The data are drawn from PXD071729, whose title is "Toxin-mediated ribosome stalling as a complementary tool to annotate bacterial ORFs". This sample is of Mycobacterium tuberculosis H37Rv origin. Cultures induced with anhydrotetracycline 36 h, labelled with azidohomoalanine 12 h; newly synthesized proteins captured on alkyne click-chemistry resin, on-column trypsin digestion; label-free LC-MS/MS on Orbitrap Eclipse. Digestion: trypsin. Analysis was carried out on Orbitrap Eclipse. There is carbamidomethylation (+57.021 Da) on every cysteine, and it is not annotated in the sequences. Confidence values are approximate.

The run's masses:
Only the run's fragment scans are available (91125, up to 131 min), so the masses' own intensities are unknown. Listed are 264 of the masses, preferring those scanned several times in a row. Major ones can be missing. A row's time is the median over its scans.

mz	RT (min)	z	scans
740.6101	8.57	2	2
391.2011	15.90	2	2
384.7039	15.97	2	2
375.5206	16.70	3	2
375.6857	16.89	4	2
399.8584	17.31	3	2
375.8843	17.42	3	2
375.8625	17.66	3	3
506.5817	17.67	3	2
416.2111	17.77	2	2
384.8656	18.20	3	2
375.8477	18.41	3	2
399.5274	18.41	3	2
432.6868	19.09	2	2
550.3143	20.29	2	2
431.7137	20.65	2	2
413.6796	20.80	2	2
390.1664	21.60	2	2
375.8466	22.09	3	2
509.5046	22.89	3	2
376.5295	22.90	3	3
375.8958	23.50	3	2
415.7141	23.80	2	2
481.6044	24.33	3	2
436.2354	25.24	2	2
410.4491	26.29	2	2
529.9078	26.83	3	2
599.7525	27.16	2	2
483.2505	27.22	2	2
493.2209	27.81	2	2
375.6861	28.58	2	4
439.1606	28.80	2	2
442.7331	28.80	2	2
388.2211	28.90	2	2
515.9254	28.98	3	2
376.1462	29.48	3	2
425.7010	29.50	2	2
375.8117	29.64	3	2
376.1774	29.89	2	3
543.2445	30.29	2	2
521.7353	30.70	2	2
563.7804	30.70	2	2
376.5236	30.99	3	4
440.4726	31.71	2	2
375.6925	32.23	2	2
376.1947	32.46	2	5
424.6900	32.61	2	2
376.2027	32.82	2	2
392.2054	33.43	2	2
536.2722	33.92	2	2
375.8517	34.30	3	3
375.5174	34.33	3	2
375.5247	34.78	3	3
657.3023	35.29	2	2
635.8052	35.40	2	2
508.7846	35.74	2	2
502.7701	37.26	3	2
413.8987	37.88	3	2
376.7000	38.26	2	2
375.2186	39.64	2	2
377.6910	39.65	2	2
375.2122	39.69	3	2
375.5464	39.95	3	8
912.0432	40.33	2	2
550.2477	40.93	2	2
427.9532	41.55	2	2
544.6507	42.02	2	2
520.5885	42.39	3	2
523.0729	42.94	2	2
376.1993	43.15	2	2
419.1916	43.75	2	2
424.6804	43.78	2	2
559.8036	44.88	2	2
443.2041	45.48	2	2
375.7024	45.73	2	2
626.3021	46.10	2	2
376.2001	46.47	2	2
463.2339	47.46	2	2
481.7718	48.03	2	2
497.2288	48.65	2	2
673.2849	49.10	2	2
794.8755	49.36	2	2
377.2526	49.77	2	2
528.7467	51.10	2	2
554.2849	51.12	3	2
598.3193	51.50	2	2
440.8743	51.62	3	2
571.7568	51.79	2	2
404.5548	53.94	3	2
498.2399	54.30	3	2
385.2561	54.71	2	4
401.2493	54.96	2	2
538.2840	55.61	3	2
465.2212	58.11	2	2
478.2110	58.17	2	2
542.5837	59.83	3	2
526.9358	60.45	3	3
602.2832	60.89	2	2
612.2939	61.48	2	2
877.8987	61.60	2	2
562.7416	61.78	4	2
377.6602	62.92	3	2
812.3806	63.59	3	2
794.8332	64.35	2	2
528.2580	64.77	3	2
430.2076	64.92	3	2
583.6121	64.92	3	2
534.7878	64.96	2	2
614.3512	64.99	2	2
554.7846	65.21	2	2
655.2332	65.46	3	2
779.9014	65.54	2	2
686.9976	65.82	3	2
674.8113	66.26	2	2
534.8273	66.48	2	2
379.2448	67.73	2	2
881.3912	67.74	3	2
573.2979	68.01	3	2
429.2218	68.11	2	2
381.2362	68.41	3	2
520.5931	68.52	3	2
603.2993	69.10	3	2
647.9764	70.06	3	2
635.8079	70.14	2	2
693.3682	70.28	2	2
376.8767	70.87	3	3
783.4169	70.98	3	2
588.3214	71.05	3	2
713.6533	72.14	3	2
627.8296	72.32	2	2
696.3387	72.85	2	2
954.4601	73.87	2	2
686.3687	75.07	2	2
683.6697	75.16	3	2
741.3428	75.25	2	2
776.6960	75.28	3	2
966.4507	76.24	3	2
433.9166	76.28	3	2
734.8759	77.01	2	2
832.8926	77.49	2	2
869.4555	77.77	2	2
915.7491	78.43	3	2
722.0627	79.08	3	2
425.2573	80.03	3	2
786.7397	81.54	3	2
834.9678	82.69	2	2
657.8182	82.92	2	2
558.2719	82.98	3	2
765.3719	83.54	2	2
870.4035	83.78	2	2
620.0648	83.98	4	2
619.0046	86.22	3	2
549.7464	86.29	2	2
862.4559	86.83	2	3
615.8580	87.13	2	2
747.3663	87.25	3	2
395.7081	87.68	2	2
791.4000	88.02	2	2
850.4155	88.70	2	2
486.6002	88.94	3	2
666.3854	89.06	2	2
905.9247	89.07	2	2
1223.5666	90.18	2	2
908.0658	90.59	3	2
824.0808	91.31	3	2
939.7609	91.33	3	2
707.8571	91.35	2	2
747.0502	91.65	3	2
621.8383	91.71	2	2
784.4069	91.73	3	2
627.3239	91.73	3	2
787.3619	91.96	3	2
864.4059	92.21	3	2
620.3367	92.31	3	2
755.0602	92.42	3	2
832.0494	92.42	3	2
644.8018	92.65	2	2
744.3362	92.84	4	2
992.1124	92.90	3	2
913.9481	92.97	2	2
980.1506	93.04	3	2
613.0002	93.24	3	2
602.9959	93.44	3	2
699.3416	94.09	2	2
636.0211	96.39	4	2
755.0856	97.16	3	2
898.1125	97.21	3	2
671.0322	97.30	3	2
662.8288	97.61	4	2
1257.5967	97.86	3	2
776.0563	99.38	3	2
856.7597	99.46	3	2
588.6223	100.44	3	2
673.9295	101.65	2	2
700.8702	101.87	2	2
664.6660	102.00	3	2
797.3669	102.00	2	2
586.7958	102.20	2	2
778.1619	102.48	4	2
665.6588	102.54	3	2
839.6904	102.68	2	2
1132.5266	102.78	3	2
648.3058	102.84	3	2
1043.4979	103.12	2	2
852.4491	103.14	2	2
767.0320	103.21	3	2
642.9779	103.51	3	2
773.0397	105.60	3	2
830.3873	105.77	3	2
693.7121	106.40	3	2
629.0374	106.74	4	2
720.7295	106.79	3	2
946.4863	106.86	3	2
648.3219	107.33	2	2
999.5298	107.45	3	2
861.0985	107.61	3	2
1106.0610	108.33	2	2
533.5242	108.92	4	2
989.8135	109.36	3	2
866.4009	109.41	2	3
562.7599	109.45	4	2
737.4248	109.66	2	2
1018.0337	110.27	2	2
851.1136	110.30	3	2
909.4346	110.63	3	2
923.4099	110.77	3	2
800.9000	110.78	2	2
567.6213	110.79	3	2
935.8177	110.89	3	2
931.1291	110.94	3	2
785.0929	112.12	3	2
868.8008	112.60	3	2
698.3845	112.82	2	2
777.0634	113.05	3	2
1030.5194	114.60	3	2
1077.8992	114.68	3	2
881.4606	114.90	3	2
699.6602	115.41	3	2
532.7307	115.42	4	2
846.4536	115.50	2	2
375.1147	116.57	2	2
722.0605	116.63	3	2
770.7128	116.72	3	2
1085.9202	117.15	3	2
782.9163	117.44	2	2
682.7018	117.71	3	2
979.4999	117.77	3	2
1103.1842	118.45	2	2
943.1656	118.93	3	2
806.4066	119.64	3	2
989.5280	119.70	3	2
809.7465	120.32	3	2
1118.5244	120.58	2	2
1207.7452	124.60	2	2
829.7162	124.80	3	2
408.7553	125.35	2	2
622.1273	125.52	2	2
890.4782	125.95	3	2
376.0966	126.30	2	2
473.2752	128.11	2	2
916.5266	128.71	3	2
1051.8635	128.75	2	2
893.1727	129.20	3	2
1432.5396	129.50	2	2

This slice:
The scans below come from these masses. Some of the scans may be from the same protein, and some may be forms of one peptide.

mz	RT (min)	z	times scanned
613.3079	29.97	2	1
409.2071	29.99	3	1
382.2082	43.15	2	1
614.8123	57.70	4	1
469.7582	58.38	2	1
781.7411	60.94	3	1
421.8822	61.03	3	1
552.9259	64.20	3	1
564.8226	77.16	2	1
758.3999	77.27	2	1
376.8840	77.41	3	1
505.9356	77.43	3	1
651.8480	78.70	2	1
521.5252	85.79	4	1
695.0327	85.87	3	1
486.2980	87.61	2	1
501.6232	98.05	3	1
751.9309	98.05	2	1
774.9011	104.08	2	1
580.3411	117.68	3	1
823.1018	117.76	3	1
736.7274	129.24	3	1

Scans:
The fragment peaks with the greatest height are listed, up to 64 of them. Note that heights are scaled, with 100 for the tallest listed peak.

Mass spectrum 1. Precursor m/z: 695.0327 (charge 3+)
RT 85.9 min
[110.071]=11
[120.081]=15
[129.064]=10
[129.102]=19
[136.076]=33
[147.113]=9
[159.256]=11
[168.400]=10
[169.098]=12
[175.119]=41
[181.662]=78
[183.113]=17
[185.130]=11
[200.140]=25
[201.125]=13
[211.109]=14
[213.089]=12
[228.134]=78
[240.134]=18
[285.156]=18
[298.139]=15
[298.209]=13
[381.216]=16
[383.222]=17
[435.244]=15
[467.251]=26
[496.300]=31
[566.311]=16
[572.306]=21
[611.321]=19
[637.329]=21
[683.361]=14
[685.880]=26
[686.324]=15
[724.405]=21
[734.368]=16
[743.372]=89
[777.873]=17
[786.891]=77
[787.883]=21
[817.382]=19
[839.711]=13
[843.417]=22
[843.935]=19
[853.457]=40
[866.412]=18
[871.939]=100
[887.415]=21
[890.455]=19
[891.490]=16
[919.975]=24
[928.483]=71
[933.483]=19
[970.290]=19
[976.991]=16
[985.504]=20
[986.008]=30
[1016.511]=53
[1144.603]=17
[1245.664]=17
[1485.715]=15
Fragment matches: y1 = 175.119, y3 = 383.222, y4 = 496.300, y5 = 611.321, y6 = 724.405, y7 = 853.457, y8 = 1016.511, y9 = 1144.603, y10(2+) = 637.329, y12 = 1485.715, y12(2+) = 743.372, y13(2+) = 786.891, y14(2+) = 843.417, y15(2+) = 871.939, y16(2+) = 928.483, y17(2+) = 985.504, b2 = 228.134, y11-NH3(2+) = 686.324, y12-H2O(2+) = 734.368, y13-H2O(2+) = 777.873, y16-NH3(2+) = 919.975, y17-NH3(2+) = 976.991, b2-NH3 = 211.109, b4-NH3 = 381.216, a2 = 200.140, LS-H2O internal = 183.113, LS internal = 201.125, NLG internal = 285.156, immonium H = 110.071, immonium Y = 136.076, y17(2+) isotope = 986.008
Leading candidate: INLGLSPDEKYELDLHAR
Confidence: almost certain, 99%

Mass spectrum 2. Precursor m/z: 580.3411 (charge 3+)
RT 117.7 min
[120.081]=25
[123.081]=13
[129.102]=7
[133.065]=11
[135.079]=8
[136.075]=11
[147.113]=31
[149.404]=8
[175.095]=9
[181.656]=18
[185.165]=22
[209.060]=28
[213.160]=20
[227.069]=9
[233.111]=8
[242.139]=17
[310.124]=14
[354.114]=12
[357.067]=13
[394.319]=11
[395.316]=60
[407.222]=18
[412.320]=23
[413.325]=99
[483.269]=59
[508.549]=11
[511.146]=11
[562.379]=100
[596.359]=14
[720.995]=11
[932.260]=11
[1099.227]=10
Fragment matches: y5 = 483.269, y5(2+) = 242.139, y6 = 596.359, b2 = 213.160, a2 = 185.165, immonium F = 120.081
Leading candidate: LVLVLLDETFLPGGPR
Confidence: about even, 60%

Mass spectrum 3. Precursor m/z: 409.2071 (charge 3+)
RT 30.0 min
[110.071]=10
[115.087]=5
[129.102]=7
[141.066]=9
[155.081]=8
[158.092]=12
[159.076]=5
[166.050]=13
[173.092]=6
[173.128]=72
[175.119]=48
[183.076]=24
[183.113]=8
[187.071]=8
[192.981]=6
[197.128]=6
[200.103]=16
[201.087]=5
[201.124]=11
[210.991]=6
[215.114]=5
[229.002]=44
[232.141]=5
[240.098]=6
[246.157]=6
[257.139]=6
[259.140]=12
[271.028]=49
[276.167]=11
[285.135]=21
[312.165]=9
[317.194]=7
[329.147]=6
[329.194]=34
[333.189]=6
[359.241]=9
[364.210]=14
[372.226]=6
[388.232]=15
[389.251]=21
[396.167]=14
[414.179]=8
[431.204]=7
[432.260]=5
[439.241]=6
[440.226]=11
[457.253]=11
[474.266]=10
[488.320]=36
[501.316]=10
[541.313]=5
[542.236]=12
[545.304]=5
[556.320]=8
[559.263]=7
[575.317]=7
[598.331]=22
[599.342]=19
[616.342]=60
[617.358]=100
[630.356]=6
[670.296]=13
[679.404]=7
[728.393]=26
Fragment matches: y1 = 175.119, y2 = 232.141, y3 = 329.194, y4 = 457.253, y5 = 556.320, b2 = 285.135, b3 = 414.179, b4 = 542.236, b5 = 670.296, y1-NH3 = 158.092, y2-NH3 = 215.114, y3-NH3 = 312.165, y4-H2O = 439.241, y4-NH3 = 440.226, b3-H2O = 396.167, a2 = 257.139, immonium H = 110.071
Leading candidate: HFEQQVQPGR
Confidence: almost certain, 99%

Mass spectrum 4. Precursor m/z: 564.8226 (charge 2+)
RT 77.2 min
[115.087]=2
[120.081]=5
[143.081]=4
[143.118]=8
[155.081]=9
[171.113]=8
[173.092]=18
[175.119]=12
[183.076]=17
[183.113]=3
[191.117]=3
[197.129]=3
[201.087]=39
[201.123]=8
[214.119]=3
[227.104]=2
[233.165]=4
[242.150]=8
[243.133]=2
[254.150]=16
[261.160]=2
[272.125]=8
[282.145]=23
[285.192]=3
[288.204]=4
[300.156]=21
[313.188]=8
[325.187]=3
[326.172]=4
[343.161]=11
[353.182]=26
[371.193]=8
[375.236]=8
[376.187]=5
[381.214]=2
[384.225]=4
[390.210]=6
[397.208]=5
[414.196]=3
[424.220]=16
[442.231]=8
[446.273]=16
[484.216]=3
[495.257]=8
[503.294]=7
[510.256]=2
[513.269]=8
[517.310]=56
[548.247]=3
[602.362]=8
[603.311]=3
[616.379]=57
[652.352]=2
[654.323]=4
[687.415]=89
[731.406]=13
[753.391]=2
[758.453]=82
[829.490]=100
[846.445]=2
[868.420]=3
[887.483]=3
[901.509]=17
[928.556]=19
Fragment matches: y1 = 175.119, y2 = 288.204, y3 = 375.236, y4 = 446.273, y5 = 517.310, y6 = 616.379, y7 = 687.415, y8 = 758.453, y9 = 829.490, y10 = 928.556, b2 = 201.087, b3 = 300.156, b4 = 371.193, b5 = 442.231, b6 = 513.269, b2-H2O = 183.076, b3-H2O = 282.145, b4-H2O = 353.182, b5-H2O = 424.220, b6-H2O = 495.257, a2 = 173.092, AA-CO internal = 115.087, AA internal = 143.081, AV-CO internal = 143.118, AV internal = 171.113, SL-H2O internal = 183.113, SL internal = 201.123, AAA internal = 214.119, AVA internal = 242.150, AVAA internal = 313.188
Leading candidate: EAVAAAVAASLR
Confidence: almost certain, 99%
Probable co-eluting peptide: EVGLEVLGSAR, 2+, precursor 565.31. Ions: y4 = 390.210, y5 = 503.294, y6 = 602.362, y7 = 731.406, y9 = 901.509

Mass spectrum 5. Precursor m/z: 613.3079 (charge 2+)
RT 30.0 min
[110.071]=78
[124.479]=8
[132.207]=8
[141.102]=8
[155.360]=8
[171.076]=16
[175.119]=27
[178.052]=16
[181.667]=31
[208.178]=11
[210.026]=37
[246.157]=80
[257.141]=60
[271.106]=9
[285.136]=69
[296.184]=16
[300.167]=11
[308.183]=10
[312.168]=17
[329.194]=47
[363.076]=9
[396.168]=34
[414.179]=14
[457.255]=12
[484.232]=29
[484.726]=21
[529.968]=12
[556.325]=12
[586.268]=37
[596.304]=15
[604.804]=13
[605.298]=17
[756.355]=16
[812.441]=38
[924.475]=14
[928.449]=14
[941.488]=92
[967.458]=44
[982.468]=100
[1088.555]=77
Same neutral mass as scan 3, at another charge and at about the same time. Shared peaks include that scan's b2, b3, y1, y3, y4 and y5.
Fragment matches: y1 = 175.119, y3 = 329.194, y4 = 457.255, y5 = 556.325, y7 = 812.441, y8 = 941.488, y9 = 1088.555, b2 = 285.136, b3 = 414.179, y3-NH3 = 312.168, b3-H2O = 396.168, a2 = 257.141, immonium H = 110.071
Leading candidate: HFEQQVQPGR
Confidence: almost certain, 99%

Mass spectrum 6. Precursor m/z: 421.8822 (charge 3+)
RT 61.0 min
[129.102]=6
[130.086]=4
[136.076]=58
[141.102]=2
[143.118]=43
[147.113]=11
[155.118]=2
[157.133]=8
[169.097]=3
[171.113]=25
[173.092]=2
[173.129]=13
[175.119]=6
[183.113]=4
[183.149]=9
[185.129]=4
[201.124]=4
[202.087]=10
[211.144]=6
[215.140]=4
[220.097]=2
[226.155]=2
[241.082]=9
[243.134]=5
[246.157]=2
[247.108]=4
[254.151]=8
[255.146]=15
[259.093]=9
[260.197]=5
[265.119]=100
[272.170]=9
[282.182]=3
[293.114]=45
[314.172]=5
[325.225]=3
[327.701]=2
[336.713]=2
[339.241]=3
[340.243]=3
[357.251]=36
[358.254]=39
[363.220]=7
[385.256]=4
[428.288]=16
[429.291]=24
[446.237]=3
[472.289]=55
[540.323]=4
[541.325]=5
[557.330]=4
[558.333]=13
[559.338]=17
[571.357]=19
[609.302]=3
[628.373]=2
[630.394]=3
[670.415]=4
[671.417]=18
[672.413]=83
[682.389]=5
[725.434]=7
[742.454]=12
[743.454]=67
Fragment matches: y1 = 175.119, y2 = 246.157, y4 = 446.237, y5 = 609.302, immonium Y = 136.076
Leading candidate: AGGAVAEVYAEAR
Confidence: about even, 55%
Probable co-eluting peptide: VALEAPLK, 2+, precursor 420.76. Ions: y1 = 147.113, b2 = 171.113, y2 = 260.197, y3 = 357.251, y4 = 428.288, y5 = 557.330, y6 = 670.415

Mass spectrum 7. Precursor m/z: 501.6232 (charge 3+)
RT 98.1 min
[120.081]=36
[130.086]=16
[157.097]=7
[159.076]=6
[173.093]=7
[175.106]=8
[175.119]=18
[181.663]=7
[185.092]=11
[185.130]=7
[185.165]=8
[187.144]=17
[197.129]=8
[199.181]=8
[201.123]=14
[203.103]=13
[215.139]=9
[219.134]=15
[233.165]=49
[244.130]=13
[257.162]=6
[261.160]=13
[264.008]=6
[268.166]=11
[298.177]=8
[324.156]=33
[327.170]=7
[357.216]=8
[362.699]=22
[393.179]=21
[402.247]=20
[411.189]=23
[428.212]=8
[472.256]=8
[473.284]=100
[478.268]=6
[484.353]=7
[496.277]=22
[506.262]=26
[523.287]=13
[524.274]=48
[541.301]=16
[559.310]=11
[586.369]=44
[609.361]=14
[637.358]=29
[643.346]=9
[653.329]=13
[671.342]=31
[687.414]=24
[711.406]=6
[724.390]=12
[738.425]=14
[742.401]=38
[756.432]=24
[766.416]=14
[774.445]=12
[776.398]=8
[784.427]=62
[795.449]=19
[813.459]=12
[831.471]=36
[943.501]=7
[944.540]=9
Fragment matches: y1 = 175.119, y3 = 402.247, y4 = 473.284, y5 = 586.369, y6 = 687.414, y7 = 774.445, y8 = 831.471, b2 = 203.103, b6 = 559.310, y2-NH3 = 257.162, y7-H2O = 756.432, y8-H2O = 813.459, b2-H2O = 185.092, b3-H2O = 298.177, b6-H2O = 541.301, b8-H2O = 711.406, a2 = 175.106, TAA internal = 244.130, LTAA internal = 357.216
Leading candidate: TTLTAALGSTLAQVR
Confidence: almost certain, 99%

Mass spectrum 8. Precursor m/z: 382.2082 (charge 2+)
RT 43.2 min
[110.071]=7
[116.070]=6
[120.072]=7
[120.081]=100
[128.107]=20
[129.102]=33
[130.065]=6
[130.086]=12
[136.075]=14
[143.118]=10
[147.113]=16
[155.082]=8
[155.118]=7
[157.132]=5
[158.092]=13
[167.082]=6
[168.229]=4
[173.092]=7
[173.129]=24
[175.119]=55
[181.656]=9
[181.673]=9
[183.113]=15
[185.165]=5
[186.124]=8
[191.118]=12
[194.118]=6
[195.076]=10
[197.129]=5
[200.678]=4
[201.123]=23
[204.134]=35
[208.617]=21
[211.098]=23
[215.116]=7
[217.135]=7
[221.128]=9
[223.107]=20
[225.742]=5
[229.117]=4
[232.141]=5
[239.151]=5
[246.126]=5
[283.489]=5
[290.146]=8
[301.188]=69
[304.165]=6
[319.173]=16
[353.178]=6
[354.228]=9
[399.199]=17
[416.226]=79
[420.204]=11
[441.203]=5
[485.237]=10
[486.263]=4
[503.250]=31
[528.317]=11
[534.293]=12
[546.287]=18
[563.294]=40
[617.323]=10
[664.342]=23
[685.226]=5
Fragment matches: y1 = 175.119, y2 = 232.141, y3 = 319.173, y4 = 416.226, y4(2+) = 208.617, y5 = 563.294, y6 = 664.342, b2 = 201.123, y1-NH3 = 158.092, y2-NH3 = 215.116, y4-NH3 = 399.199, b2-H2O = 183.113, a2 = 173.129, immonium F = 120.081
Leading candidate: VTFPSGR
Confidence: almost certain, 99%

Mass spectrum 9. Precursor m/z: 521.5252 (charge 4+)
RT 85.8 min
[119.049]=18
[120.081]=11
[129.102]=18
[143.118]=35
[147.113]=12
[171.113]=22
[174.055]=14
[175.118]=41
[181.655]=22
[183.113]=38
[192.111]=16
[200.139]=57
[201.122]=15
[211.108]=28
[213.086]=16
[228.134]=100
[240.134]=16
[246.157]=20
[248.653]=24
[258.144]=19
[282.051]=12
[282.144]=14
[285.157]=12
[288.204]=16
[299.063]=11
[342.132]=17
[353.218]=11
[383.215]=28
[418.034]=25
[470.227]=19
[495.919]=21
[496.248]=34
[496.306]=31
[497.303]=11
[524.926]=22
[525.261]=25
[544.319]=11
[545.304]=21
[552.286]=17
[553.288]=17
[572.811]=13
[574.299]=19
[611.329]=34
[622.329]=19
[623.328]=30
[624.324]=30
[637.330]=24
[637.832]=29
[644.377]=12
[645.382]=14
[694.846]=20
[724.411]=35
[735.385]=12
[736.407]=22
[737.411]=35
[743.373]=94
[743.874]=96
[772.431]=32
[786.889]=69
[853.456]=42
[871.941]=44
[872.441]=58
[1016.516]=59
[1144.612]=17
The same neutral mass as scan 1, in a different charge state and at about the same time. Recurring here: scan 1's y6, y7, y8, y9, y10(2+), y12(2+), y13(2+) and y15(2+).
Fragment matches: y1 = 175.118, y2 = 246.157, y3 = 383.215, y3(2+) = 192.111, y4 = 496.306, y4(2+) = 248.653, y5 = 611.329, y6 = 724.411, y7 = 853.456, y7(3+) = 285.157, y8 = 1016.516, y9 = 1144.612, y9(2+) = 572.811, y10(2+) = 637.330, y11(2+) = 694.846, y12(2+) = 743.373, y12(3+) = 495.919, y13(2+) = 786.889, y13(3+) = 524.926, y15(2+) = 871.941, b2 = 228.134, b2-NH3 = 211.108, a2 = 200.139, LG-CO internal = 143.118, LG internal = 171.113, LS-H2O internal = 183.113, LS internal = 201.122, PD internal = 213.086, EK-H2O internal = 240.134, EK internal = 258.144, PDE internal = 342.132, PDEK internal = 470.227, y13(3+) isotope = 525.261, y10(2+) isotope = 637.832, y12(2+) isotope = 743.874, y15(2+) isotope = 872.441
Leading candidate: INLGLSPDEKYELDLHAR
Confidence: almost certain, 99%

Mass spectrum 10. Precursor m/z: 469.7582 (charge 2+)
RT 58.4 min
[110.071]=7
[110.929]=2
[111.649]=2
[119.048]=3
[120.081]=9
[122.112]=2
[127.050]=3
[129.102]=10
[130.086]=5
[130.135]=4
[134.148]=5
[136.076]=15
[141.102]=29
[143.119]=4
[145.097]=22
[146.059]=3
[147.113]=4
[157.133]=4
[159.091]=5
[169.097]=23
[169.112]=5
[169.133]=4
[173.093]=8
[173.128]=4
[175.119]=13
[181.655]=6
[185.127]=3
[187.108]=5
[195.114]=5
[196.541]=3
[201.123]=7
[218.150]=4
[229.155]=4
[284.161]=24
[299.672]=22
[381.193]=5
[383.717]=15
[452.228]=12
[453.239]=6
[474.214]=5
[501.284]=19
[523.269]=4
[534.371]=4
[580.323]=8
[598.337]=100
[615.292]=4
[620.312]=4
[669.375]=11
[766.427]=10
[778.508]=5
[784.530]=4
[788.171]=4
Fragment matches: y1 = 147.113, y2 = 218.150, y4 = 501.284, y5 = 598.337, y5(2+) = 299.672, y6 = 669.375, y7 = 766.427, y7(2+) = 383.717, b2 = 173.093, y1-H2O = 129.102, y1-NH3 = 130.086, y2-NH3 = 201.123, a2 = 145.097, AP-CO internal = 141.102, AP internal = 169.097, PP internal = 195.114, PPW internal = 381.193, APPW internal = 452.228, immonium W = 159.091
Leading candidate: TAPAPPWAK
Confidence: almost certain, 99%

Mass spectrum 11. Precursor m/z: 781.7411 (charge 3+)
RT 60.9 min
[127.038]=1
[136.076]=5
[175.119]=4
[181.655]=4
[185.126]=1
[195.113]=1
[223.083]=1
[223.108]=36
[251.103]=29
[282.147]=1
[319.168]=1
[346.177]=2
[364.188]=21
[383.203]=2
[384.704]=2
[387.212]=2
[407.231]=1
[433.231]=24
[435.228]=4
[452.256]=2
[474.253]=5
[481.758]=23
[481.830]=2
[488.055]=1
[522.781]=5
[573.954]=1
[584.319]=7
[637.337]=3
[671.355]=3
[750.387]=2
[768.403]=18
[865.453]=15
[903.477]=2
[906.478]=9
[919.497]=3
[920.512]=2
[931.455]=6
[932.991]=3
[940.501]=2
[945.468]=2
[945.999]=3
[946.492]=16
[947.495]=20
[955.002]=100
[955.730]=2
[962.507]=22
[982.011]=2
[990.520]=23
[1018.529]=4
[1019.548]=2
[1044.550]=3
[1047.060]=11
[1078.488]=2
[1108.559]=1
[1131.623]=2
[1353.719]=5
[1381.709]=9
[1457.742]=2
Fragment matches: y1 = 175.119, y5 = 584.319, y6 = 671.355, y7 = 768.403, y7(2+) = 384.704, y8 = 865.453, y8(2+) = 433.231, y9 = 962.507, y9(2+) = 481.758, y14 = 1457.742, y17(2+) = 906.478, y18(2+) = 955.002, y19(2+) = 990.520, y20(2+) = 1047.060, b2 = 251.103, b3 = 364.188, b4 = 435.228, b13 = 1381.709, y3-NH3 = 383.203, y7-H2O = 750.387, y18-H2O(2+) = 945.999, y18-NH3(2+) = 946.492, y19-NH3(2+) = 982.011, b3-H2O = 346.177, a2 = 223.108, a4 = 407.231, a13 = 1353.719, PP internal = 195.113, PPS internal = 282.147, immonium Y = 136.076
Leading candidate: SYLAPPTRPAPTEPPPSPSPQR
Confidence: almost certain, 99%

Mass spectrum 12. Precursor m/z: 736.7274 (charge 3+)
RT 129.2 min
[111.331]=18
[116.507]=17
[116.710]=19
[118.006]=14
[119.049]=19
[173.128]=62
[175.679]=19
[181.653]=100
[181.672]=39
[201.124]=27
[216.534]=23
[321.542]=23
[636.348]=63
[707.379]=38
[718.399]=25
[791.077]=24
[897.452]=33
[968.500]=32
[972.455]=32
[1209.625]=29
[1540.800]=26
Fragment matches: y6 = 636.348, y7 = 707.379, y8 = 897.452, y9 = 968.500, y12 = 1209.625, b2 = 201.124, a2 = 173.128
Leading candidate: SLLDTDAALVGALAW[+3.9949]AAFTAAR
Confidence: about even, 40%

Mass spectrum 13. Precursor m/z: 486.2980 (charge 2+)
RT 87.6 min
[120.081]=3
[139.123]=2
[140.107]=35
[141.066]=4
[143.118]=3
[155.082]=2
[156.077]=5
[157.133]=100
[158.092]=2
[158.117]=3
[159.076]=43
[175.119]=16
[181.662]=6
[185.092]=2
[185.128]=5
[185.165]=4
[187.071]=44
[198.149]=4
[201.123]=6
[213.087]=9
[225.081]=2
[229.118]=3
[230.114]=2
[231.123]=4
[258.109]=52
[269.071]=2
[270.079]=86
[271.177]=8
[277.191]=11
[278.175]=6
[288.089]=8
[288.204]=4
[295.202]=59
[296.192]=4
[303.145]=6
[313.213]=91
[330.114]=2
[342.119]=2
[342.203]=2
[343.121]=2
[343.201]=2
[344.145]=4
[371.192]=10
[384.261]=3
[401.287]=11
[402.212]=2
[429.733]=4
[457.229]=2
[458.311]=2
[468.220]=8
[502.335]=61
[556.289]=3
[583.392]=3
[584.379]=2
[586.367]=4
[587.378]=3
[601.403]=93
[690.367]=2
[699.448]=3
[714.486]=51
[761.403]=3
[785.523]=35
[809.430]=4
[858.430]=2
Fragment matches: y1 = 175.119, y2 = 288.204, y3 = 401.287, y4 = 502.335, y5 = 601.403, y6 = 714.486, y7 = 785.523, b2 = 187.071, b3 = 258.109, b4 = 371.192, y1-NH3 = 158.092, y2-NH3 = 271.177, y3-NH3 = 384.261, y5-H2O = 583.392, y5-NH3 = 584.379, a2 = 159.076, a3 = 230.114, AL-CO internal = 157.133, AL internal = 185.128, VT internal = 201.123
Leading candidate: DAALVTILR
Confidence: almost certain, 99%

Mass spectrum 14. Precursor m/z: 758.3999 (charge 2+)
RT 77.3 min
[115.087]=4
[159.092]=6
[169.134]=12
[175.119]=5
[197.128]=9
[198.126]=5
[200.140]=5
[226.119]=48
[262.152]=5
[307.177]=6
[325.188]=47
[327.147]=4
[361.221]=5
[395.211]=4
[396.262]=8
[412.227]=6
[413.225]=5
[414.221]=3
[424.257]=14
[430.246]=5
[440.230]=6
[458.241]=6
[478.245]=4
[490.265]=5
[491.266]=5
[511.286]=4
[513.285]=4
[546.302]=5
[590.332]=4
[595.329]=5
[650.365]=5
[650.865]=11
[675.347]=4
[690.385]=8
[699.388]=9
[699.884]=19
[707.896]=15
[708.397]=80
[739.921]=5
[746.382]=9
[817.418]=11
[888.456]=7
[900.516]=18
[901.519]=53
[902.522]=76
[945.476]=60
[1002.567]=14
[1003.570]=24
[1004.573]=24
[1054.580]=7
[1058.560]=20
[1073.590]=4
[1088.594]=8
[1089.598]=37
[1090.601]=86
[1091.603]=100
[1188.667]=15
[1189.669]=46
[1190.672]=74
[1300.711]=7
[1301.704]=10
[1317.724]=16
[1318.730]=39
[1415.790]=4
Fragment matches: y1 = 175.119, y2 = 262.152, y3 = 361.221, y5 = 546.302, y6 = 675.347, y7 = 746.382, y8 = 817.418, y9 = 888.456, y10 = 945.476, y11 = 1058.560, b4 = 458.241, b7 = 699.388, b4-H2O = 440.230, a4 = 430.246, immonium W = 159.092
Leading candidate: IGTWIGAAAEGQVSR
Confidence: highly likely, 90%

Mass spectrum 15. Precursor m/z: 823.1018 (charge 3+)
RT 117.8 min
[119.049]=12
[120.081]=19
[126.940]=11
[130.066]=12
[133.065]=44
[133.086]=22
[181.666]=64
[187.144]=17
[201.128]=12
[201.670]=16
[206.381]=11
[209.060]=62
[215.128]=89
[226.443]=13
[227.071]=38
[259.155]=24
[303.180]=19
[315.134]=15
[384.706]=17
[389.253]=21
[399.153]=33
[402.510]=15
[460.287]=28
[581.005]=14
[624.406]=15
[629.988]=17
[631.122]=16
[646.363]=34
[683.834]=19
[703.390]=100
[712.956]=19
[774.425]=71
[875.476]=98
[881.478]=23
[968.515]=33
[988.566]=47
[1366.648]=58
Fragment matches: y3 = 389.253, y4 = 460.287, y5 = 646.363, y6 = 703.390, y7 = 774.425, y8 = 875.476, y9 = 988.566, b8 = 881.478, b9 = 968.515, b13 = 1366.648, PDEG internal = 399.153
Leading candidate: LPEPLAM[+15.9949]LSPDEGLLTAGWATLR
Confidence: highly likely, 90%

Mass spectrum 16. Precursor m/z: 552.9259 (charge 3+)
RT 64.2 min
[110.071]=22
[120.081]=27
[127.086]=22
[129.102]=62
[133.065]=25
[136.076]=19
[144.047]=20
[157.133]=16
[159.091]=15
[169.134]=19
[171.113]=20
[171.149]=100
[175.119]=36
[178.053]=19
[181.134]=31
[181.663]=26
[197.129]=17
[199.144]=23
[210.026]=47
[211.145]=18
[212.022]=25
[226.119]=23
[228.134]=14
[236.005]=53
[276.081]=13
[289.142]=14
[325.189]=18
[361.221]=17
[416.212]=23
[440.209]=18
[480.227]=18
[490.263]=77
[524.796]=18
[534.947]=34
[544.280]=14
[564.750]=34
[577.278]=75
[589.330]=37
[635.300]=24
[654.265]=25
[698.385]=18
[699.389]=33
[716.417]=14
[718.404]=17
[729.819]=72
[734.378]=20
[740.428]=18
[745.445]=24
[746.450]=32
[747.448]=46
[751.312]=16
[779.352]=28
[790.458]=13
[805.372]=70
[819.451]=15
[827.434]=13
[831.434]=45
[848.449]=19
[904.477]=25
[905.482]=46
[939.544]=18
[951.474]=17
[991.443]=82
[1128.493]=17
Fragment matches: y1 = 175.119, y4 = 480.227, y5 = 577.278, y5(2+) = 289.142, y7 = 805.372, y9 = 991.443, y10 = 1128.493, y10(2+) = 564.750, y13(2+) = 729.819, y14(2+) = 779.352, b2 = 199.144, b2-H2O = 181.134, b4-H2O = 325.189, a2 = 171.149, immonium H = 110.071, immonium W = 159.091
Leading candidate: VVGSWHGEPMPMSSR
Confidence: almost certain, 99%

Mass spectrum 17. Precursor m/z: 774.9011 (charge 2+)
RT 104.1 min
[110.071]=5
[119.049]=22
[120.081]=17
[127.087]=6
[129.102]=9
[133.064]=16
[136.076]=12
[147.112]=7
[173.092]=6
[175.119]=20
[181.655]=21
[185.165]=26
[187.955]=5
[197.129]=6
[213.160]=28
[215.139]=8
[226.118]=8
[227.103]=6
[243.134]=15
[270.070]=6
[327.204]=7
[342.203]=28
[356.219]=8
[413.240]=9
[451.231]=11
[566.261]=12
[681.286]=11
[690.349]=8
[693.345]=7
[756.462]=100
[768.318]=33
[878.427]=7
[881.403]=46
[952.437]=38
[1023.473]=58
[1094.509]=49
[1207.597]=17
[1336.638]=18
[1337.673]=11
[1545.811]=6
Fragment matches: y1 = 175.119, y3 = 451.231, y4 = 566.261, y5 = 681.286, y6 = 768.318, y7 = 881.403, y8 = 952.437, y9 = 1023.473, y10 = 1094.509, y11 = 1207.597, y12 = 1336.638, b2 = 213.160, b3 = 342.203, a2 = 185.165, LE-CO internal = 215.139, LE internal = 243.134, LAAA internal = 327.204, LEL internal = 356.219, immonium F = 120.081
Leading candidate: VLELAAALSDDFER
Confidence: almost certain, 99%

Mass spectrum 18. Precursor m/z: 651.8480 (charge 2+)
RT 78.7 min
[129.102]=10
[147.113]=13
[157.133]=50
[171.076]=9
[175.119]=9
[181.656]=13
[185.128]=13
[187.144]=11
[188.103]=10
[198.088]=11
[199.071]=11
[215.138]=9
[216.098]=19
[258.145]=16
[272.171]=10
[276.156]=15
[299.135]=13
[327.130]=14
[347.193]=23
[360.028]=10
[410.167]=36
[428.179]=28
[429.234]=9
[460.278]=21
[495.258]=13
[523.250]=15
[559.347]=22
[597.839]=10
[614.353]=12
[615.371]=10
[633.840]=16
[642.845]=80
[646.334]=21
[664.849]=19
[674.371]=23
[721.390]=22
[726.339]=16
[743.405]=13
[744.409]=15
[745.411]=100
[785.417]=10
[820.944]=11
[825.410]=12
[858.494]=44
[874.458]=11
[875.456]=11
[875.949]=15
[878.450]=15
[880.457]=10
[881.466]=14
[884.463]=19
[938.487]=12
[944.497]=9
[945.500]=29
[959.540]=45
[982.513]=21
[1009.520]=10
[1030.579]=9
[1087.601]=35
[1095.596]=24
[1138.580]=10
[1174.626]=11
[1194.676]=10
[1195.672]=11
Fragment matches: y1 = 147.113, y2 = 276.156, y3 = 347.193, y4 = 460.278, y5 = 559.347, y6 = 674.371, y7 = 745.411, y8 = 858.494, y9 = 959.540, y10 = 1030.579, y11 = 1087.601, y12 = 1174.626, b2 = 216.098, y1-H2O = 129.102, y2-H2O = 258.145, b2-H2O = 198.088, b2-NH3 = 199.071, b4-NH3 = 327.130, b5-NH3 = 428.179, b8-H2O = 726.339, b9-H2O = 825.410, b10-H2O = 938.487, b11-H2O = 1009.520, b12-H2O = 1138.580, a2 = 188.103, precursor-H2O(2+) = 642.845, IA-CO internal = 157.133, IA internal = 185.128, TI-CO internal = 187.144, TI internal = 215.138
Leading candidate: QSGATIADVLAEK
Confidence: almost certain, 99%

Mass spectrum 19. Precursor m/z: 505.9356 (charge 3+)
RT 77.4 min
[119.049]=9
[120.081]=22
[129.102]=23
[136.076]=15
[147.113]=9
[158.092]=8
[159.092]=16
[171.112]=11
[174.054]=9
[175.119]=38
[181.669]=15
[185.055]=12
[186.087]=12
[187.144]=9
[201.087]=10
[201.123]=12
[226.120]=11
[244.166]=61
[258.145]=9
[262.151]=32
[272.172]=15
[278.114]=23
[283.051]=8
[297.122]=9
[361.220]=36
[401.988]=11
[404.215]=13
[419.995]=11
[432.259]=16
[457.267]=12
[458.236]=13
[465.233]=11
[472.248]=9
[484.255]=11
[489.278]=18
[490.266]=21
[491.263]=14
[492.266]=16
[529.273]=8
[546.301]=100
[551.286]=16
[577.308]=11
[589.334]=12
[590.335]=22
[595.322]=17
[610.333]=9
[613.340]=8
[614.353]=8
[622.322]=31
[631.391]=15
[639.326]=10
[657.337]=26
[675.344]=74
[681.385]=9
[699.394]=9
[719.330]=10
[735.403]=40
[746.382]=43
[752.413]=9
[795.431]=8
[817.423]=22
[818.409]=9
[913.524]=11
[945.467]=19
The same neutral mass as scan 14, in a different charge state and at about the same time. Shared peaks include scan 14's y1, y2, y3, y5, y6, y7, y8 and y10.
Fragment matches: y1 = 175.119, y2 = 262.151, y3 = 361.220, y4 = 489.278, y5 = 546.301, y6 = 675.344, y7 = 746.382, y8 = 817.423, y10 = 945.467, b2 = 171.112, b4 = 458.236, b7 = 699.394, y1-NH3 = 158.092, y4-NH3 = 472.248, y5-NH3 = 529.273, y6-H2O = 657.337, b6-H2O = 610.333, b7-H2O = 681.385, b8-H2O = 752.413, a3 = 244.166, GQ internal = 186.087, AE internal = 201.087, immonium W = 159.092
Leading candidate: IGTWIGAAAEGQVSR
Confidence: almost certain, 99%

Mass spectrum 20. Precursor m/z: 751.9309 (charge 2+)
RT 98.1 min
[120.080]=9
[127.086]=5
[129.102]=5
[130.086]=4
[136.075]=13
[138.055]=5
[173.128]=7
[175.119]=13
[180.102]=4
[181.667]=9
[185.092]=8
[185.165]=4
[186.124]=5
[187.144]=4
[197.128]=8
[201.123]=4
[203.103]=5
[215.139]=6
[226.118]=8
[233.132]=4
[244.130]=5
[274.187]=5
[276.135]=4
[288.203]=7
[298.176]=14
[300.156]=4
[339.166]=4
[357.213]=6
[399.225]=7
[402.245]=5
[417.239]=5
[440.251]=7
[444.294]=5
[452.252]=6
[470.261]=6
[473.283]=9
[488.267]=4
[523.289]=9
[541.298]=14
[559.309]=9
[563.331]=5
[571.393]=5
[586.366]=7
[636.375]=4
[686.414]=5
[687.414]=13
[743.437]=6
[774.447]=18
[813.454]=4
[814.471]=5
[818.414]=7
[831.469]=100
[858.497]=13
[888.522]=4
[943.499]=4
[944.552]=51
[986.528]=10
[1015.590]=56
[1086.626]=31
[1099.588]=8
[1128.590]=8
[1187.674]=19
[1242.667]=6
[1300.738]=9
Same neutral mass as scan 7, at another charge and at about the same time. The peaks in common include scan 7's b6, y1, y3, y4, y5, y6, y7 and y8.
Fragment matches: y1 = 175.119, y2 = 274.187, y3 = 402.245, y4 = 473.283, y5 = 586.366, y6 = 687.414, y7 = 774.447, y8 = 831.469, y9 = 944.552, y10 = 1015.590, y11 = 1086.626, y12 = 1187.674, b2 = 203.103, b4 = 417.239, b5 = 488.267, b6 = 559.309, y8-H2O = 813.454, b2-H2O = 185.092, b3-H2O = 298.176, b4-H2O = 399.225, b5-H2O = 470.261, b6-H2O = 541.298, TL-CO internal = 187.144, TL-H2O internal = 197.128, TL internal = 215.139, TAA-H2O internal = 226.118, TAA internal = 244.130, LTAA internal = 357.213
Leading candidate: TTLTAALGSTLAQVR
Confidence: almost certain, 99%

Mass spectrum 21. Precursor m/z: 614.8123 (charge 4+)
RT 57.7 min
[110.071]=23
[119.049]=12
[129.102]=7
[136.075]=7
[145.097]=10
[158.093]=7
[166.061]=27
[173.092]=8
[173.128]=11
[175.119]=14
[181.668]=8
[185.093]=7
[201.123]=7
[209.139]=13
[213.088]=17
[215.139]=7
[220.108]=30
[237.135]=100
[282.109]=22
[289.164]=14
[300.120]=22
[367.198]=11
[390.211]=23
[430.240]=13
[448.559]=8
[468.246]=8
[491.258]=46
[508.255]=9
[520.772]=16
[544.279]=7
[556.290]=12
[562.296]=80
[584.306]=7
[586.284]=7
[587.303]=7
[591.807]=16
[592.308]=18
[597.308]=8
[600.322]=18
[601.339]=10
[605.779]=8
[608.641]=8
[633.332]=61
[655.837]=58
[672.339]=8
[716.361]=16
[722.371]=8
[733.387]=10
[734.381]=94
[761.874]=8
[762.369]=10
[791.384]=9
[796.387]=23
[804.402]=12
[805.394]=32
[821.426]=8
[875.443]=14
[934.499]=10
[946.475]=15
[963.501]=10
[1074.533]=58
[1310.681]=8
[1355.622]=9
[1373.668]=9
Fragment matches: y1 = 175.119, y3 = 289.164, y4 = 390.211, y5 = 491.258, y8 = 734.381, y10 = 934.499, b2 = 237.135, b5 = 562.296, b6 = 633.332, b10(2+) = 520.772, b11(2+) = 556.290, b12(2+) = 591.807, b13 = 1310.681, b13(2+) = 655.837, b15(2+) = 761.874, b15(3+) = 508.255, b16(2+) = 805.394, b18(3+) = 608.641, y1-NH3 = 158.093, y8-H2O = 716.361, y17-NH3(2+) = 804.402, b5-H2O = 544.279, b16-H2O(2+) = 796.387, a2 = 209.139, TA-CO internal = 145.097, TA internal = 173.092, SI-CO internal = 173.128, PD-CO internal = 185.093, SI internal = 201.123, PD internal = 213.088, IT internal = 215.139, PDS-H2O internal = 282.109, PDS internal = 300.120, PDLAA internal = 468.246, immonium H = 110.071, b12(2+) isotope = 592.308, b15(2+) isotope = 762.369
Leading candidate: VHPDLAAQHAAAQPDSITAATTGGR
Confidence: almost certain, 99%

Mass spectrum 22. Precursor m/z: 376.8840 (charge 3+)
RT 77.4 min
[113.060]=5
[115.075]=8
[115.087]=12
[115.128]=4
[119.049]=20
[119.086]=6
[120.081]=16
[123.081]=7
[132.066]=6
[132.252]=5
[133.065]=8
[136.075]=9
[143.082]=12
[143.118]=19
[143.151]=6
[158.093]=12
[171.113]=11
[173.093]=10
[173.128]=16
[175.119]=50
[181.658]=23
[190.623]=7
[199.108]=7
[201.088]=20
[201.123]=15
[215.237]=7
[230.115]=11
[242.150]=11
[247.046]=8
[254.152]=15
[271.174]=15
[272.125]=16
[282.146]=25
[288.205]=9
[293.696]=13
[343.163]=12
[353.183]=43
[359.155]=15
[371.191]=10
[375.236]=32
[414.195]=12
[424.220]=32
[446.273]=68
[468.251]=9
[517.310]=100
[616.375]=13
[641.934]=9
The same neutral mass as scan 4, in a different charge state and at about the same time. Shared peaks include scan 4's b2, b4, y1, y2, y3, y4, y5 and y6.
Fragment matches: y1 = 175.119, y2 = 288.205, y3 = 375.236, y4 = 446.273, y5 = 517.310, y6 = 616.375, b2 = 201.088, b4 = 371.191, y1-NH3 = 158.093, y2-NH3 = 271.174, b3-H2O = 282.146, b4-H2O = 353.183, b5-H2O = 424.220, a2 = 173.093, AA-CO internal = 115.087, AA internal = 143.082, AV-CO internal = 143.118, AV internal = 171.113, SL-CO internal = 173.128, SL internal = 201.123, AAS internal = 230.115, AVA internal = 242.150
Leading candidate: EAVAAAVAASLR
Confidence: almost certain, 99%

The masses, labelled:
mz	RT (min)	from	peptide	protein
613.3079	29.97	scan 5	HFEQQVQPGR	espI
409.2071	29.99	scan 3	HFEQQVQPGR	espI
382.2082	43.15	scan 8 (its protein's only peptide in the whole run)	VTFPSGR	DNA ligase D polymerase domain-containing protein (O69697) (rests on one peptide)
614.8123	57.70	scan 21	VHPDLAAQHAAAQPDSITAATTGGR	espI
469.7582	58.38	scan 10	TAPAPPWAK	espI
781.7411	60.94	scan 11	SYLAPPTRPAPTEPPPSPSPQR	espI
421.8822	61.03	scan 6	AGGAVAEVYAEAR (uncertain)	Rv2159c, if the peptide is right
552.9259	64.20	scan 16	VVGSWHGEPMPMSSR	Rv2159c
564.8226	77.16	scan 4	EAVAAAVAASLR	Rv2159c
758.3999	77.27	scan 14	IGTWIGAAAEGQVSR	Rv2159c
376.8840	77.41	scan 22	EAVAAAVAASLR	Rv2159c
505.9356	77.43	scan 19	IGTWIGAAAEGQVSR	Rv2159c
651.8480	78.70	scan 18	QSGATIADVLAEK	espI
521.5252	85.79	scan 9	INLGLSPDEKYELDLHAR	espI
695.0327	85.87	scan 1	INLGLSPDEKYELDLHAR	espI
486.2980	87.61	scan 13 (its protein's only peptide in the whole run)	DAALVTILR	trkA (rests on one peptide)
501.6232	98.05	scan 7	TTLTAALGSTLAQVR	espI
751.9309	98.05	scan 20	TTLTAALGSTLAQVR	espI
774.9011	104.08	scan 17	VLELAAALSDDFER	espI
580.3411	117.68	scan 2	LVLVLLDETFLPGGPR (uncertain)	Rv2159c, if the peptide is right
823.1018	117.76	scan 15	LPEPLAM[+15.9949]LSPDEGLLTAGWATLR	Rv2159c
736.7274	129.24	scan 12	SLLDTDAALVGALAW[+3.9949]AAFTAAR (only a guess)	Rv2159c, if the peptide is right

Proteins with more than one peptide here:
- Scans 1, 3, 5, 7, 9, 10, 11, 17, 18, 20 and 21: 8 peptides of ESX-1 secretion-associated protein EspI (espI, P9WJC5). These scans cover residues 186-194, 279-300, 310-334, 391-408, 431-445, 468-480, 611-620 and 649-662 of its 666 residues.
- Scans 4, 14, 15, 16, 19 and 22: 4 peptides of Alkyl hydroperoxide reductase Rv2159c (Rv2159c, O06218). These scans cover residues 33-55, 69-80, 248-262 and 325-339 of its 344 residues. Scans 2, 6 and 12 may belong here too.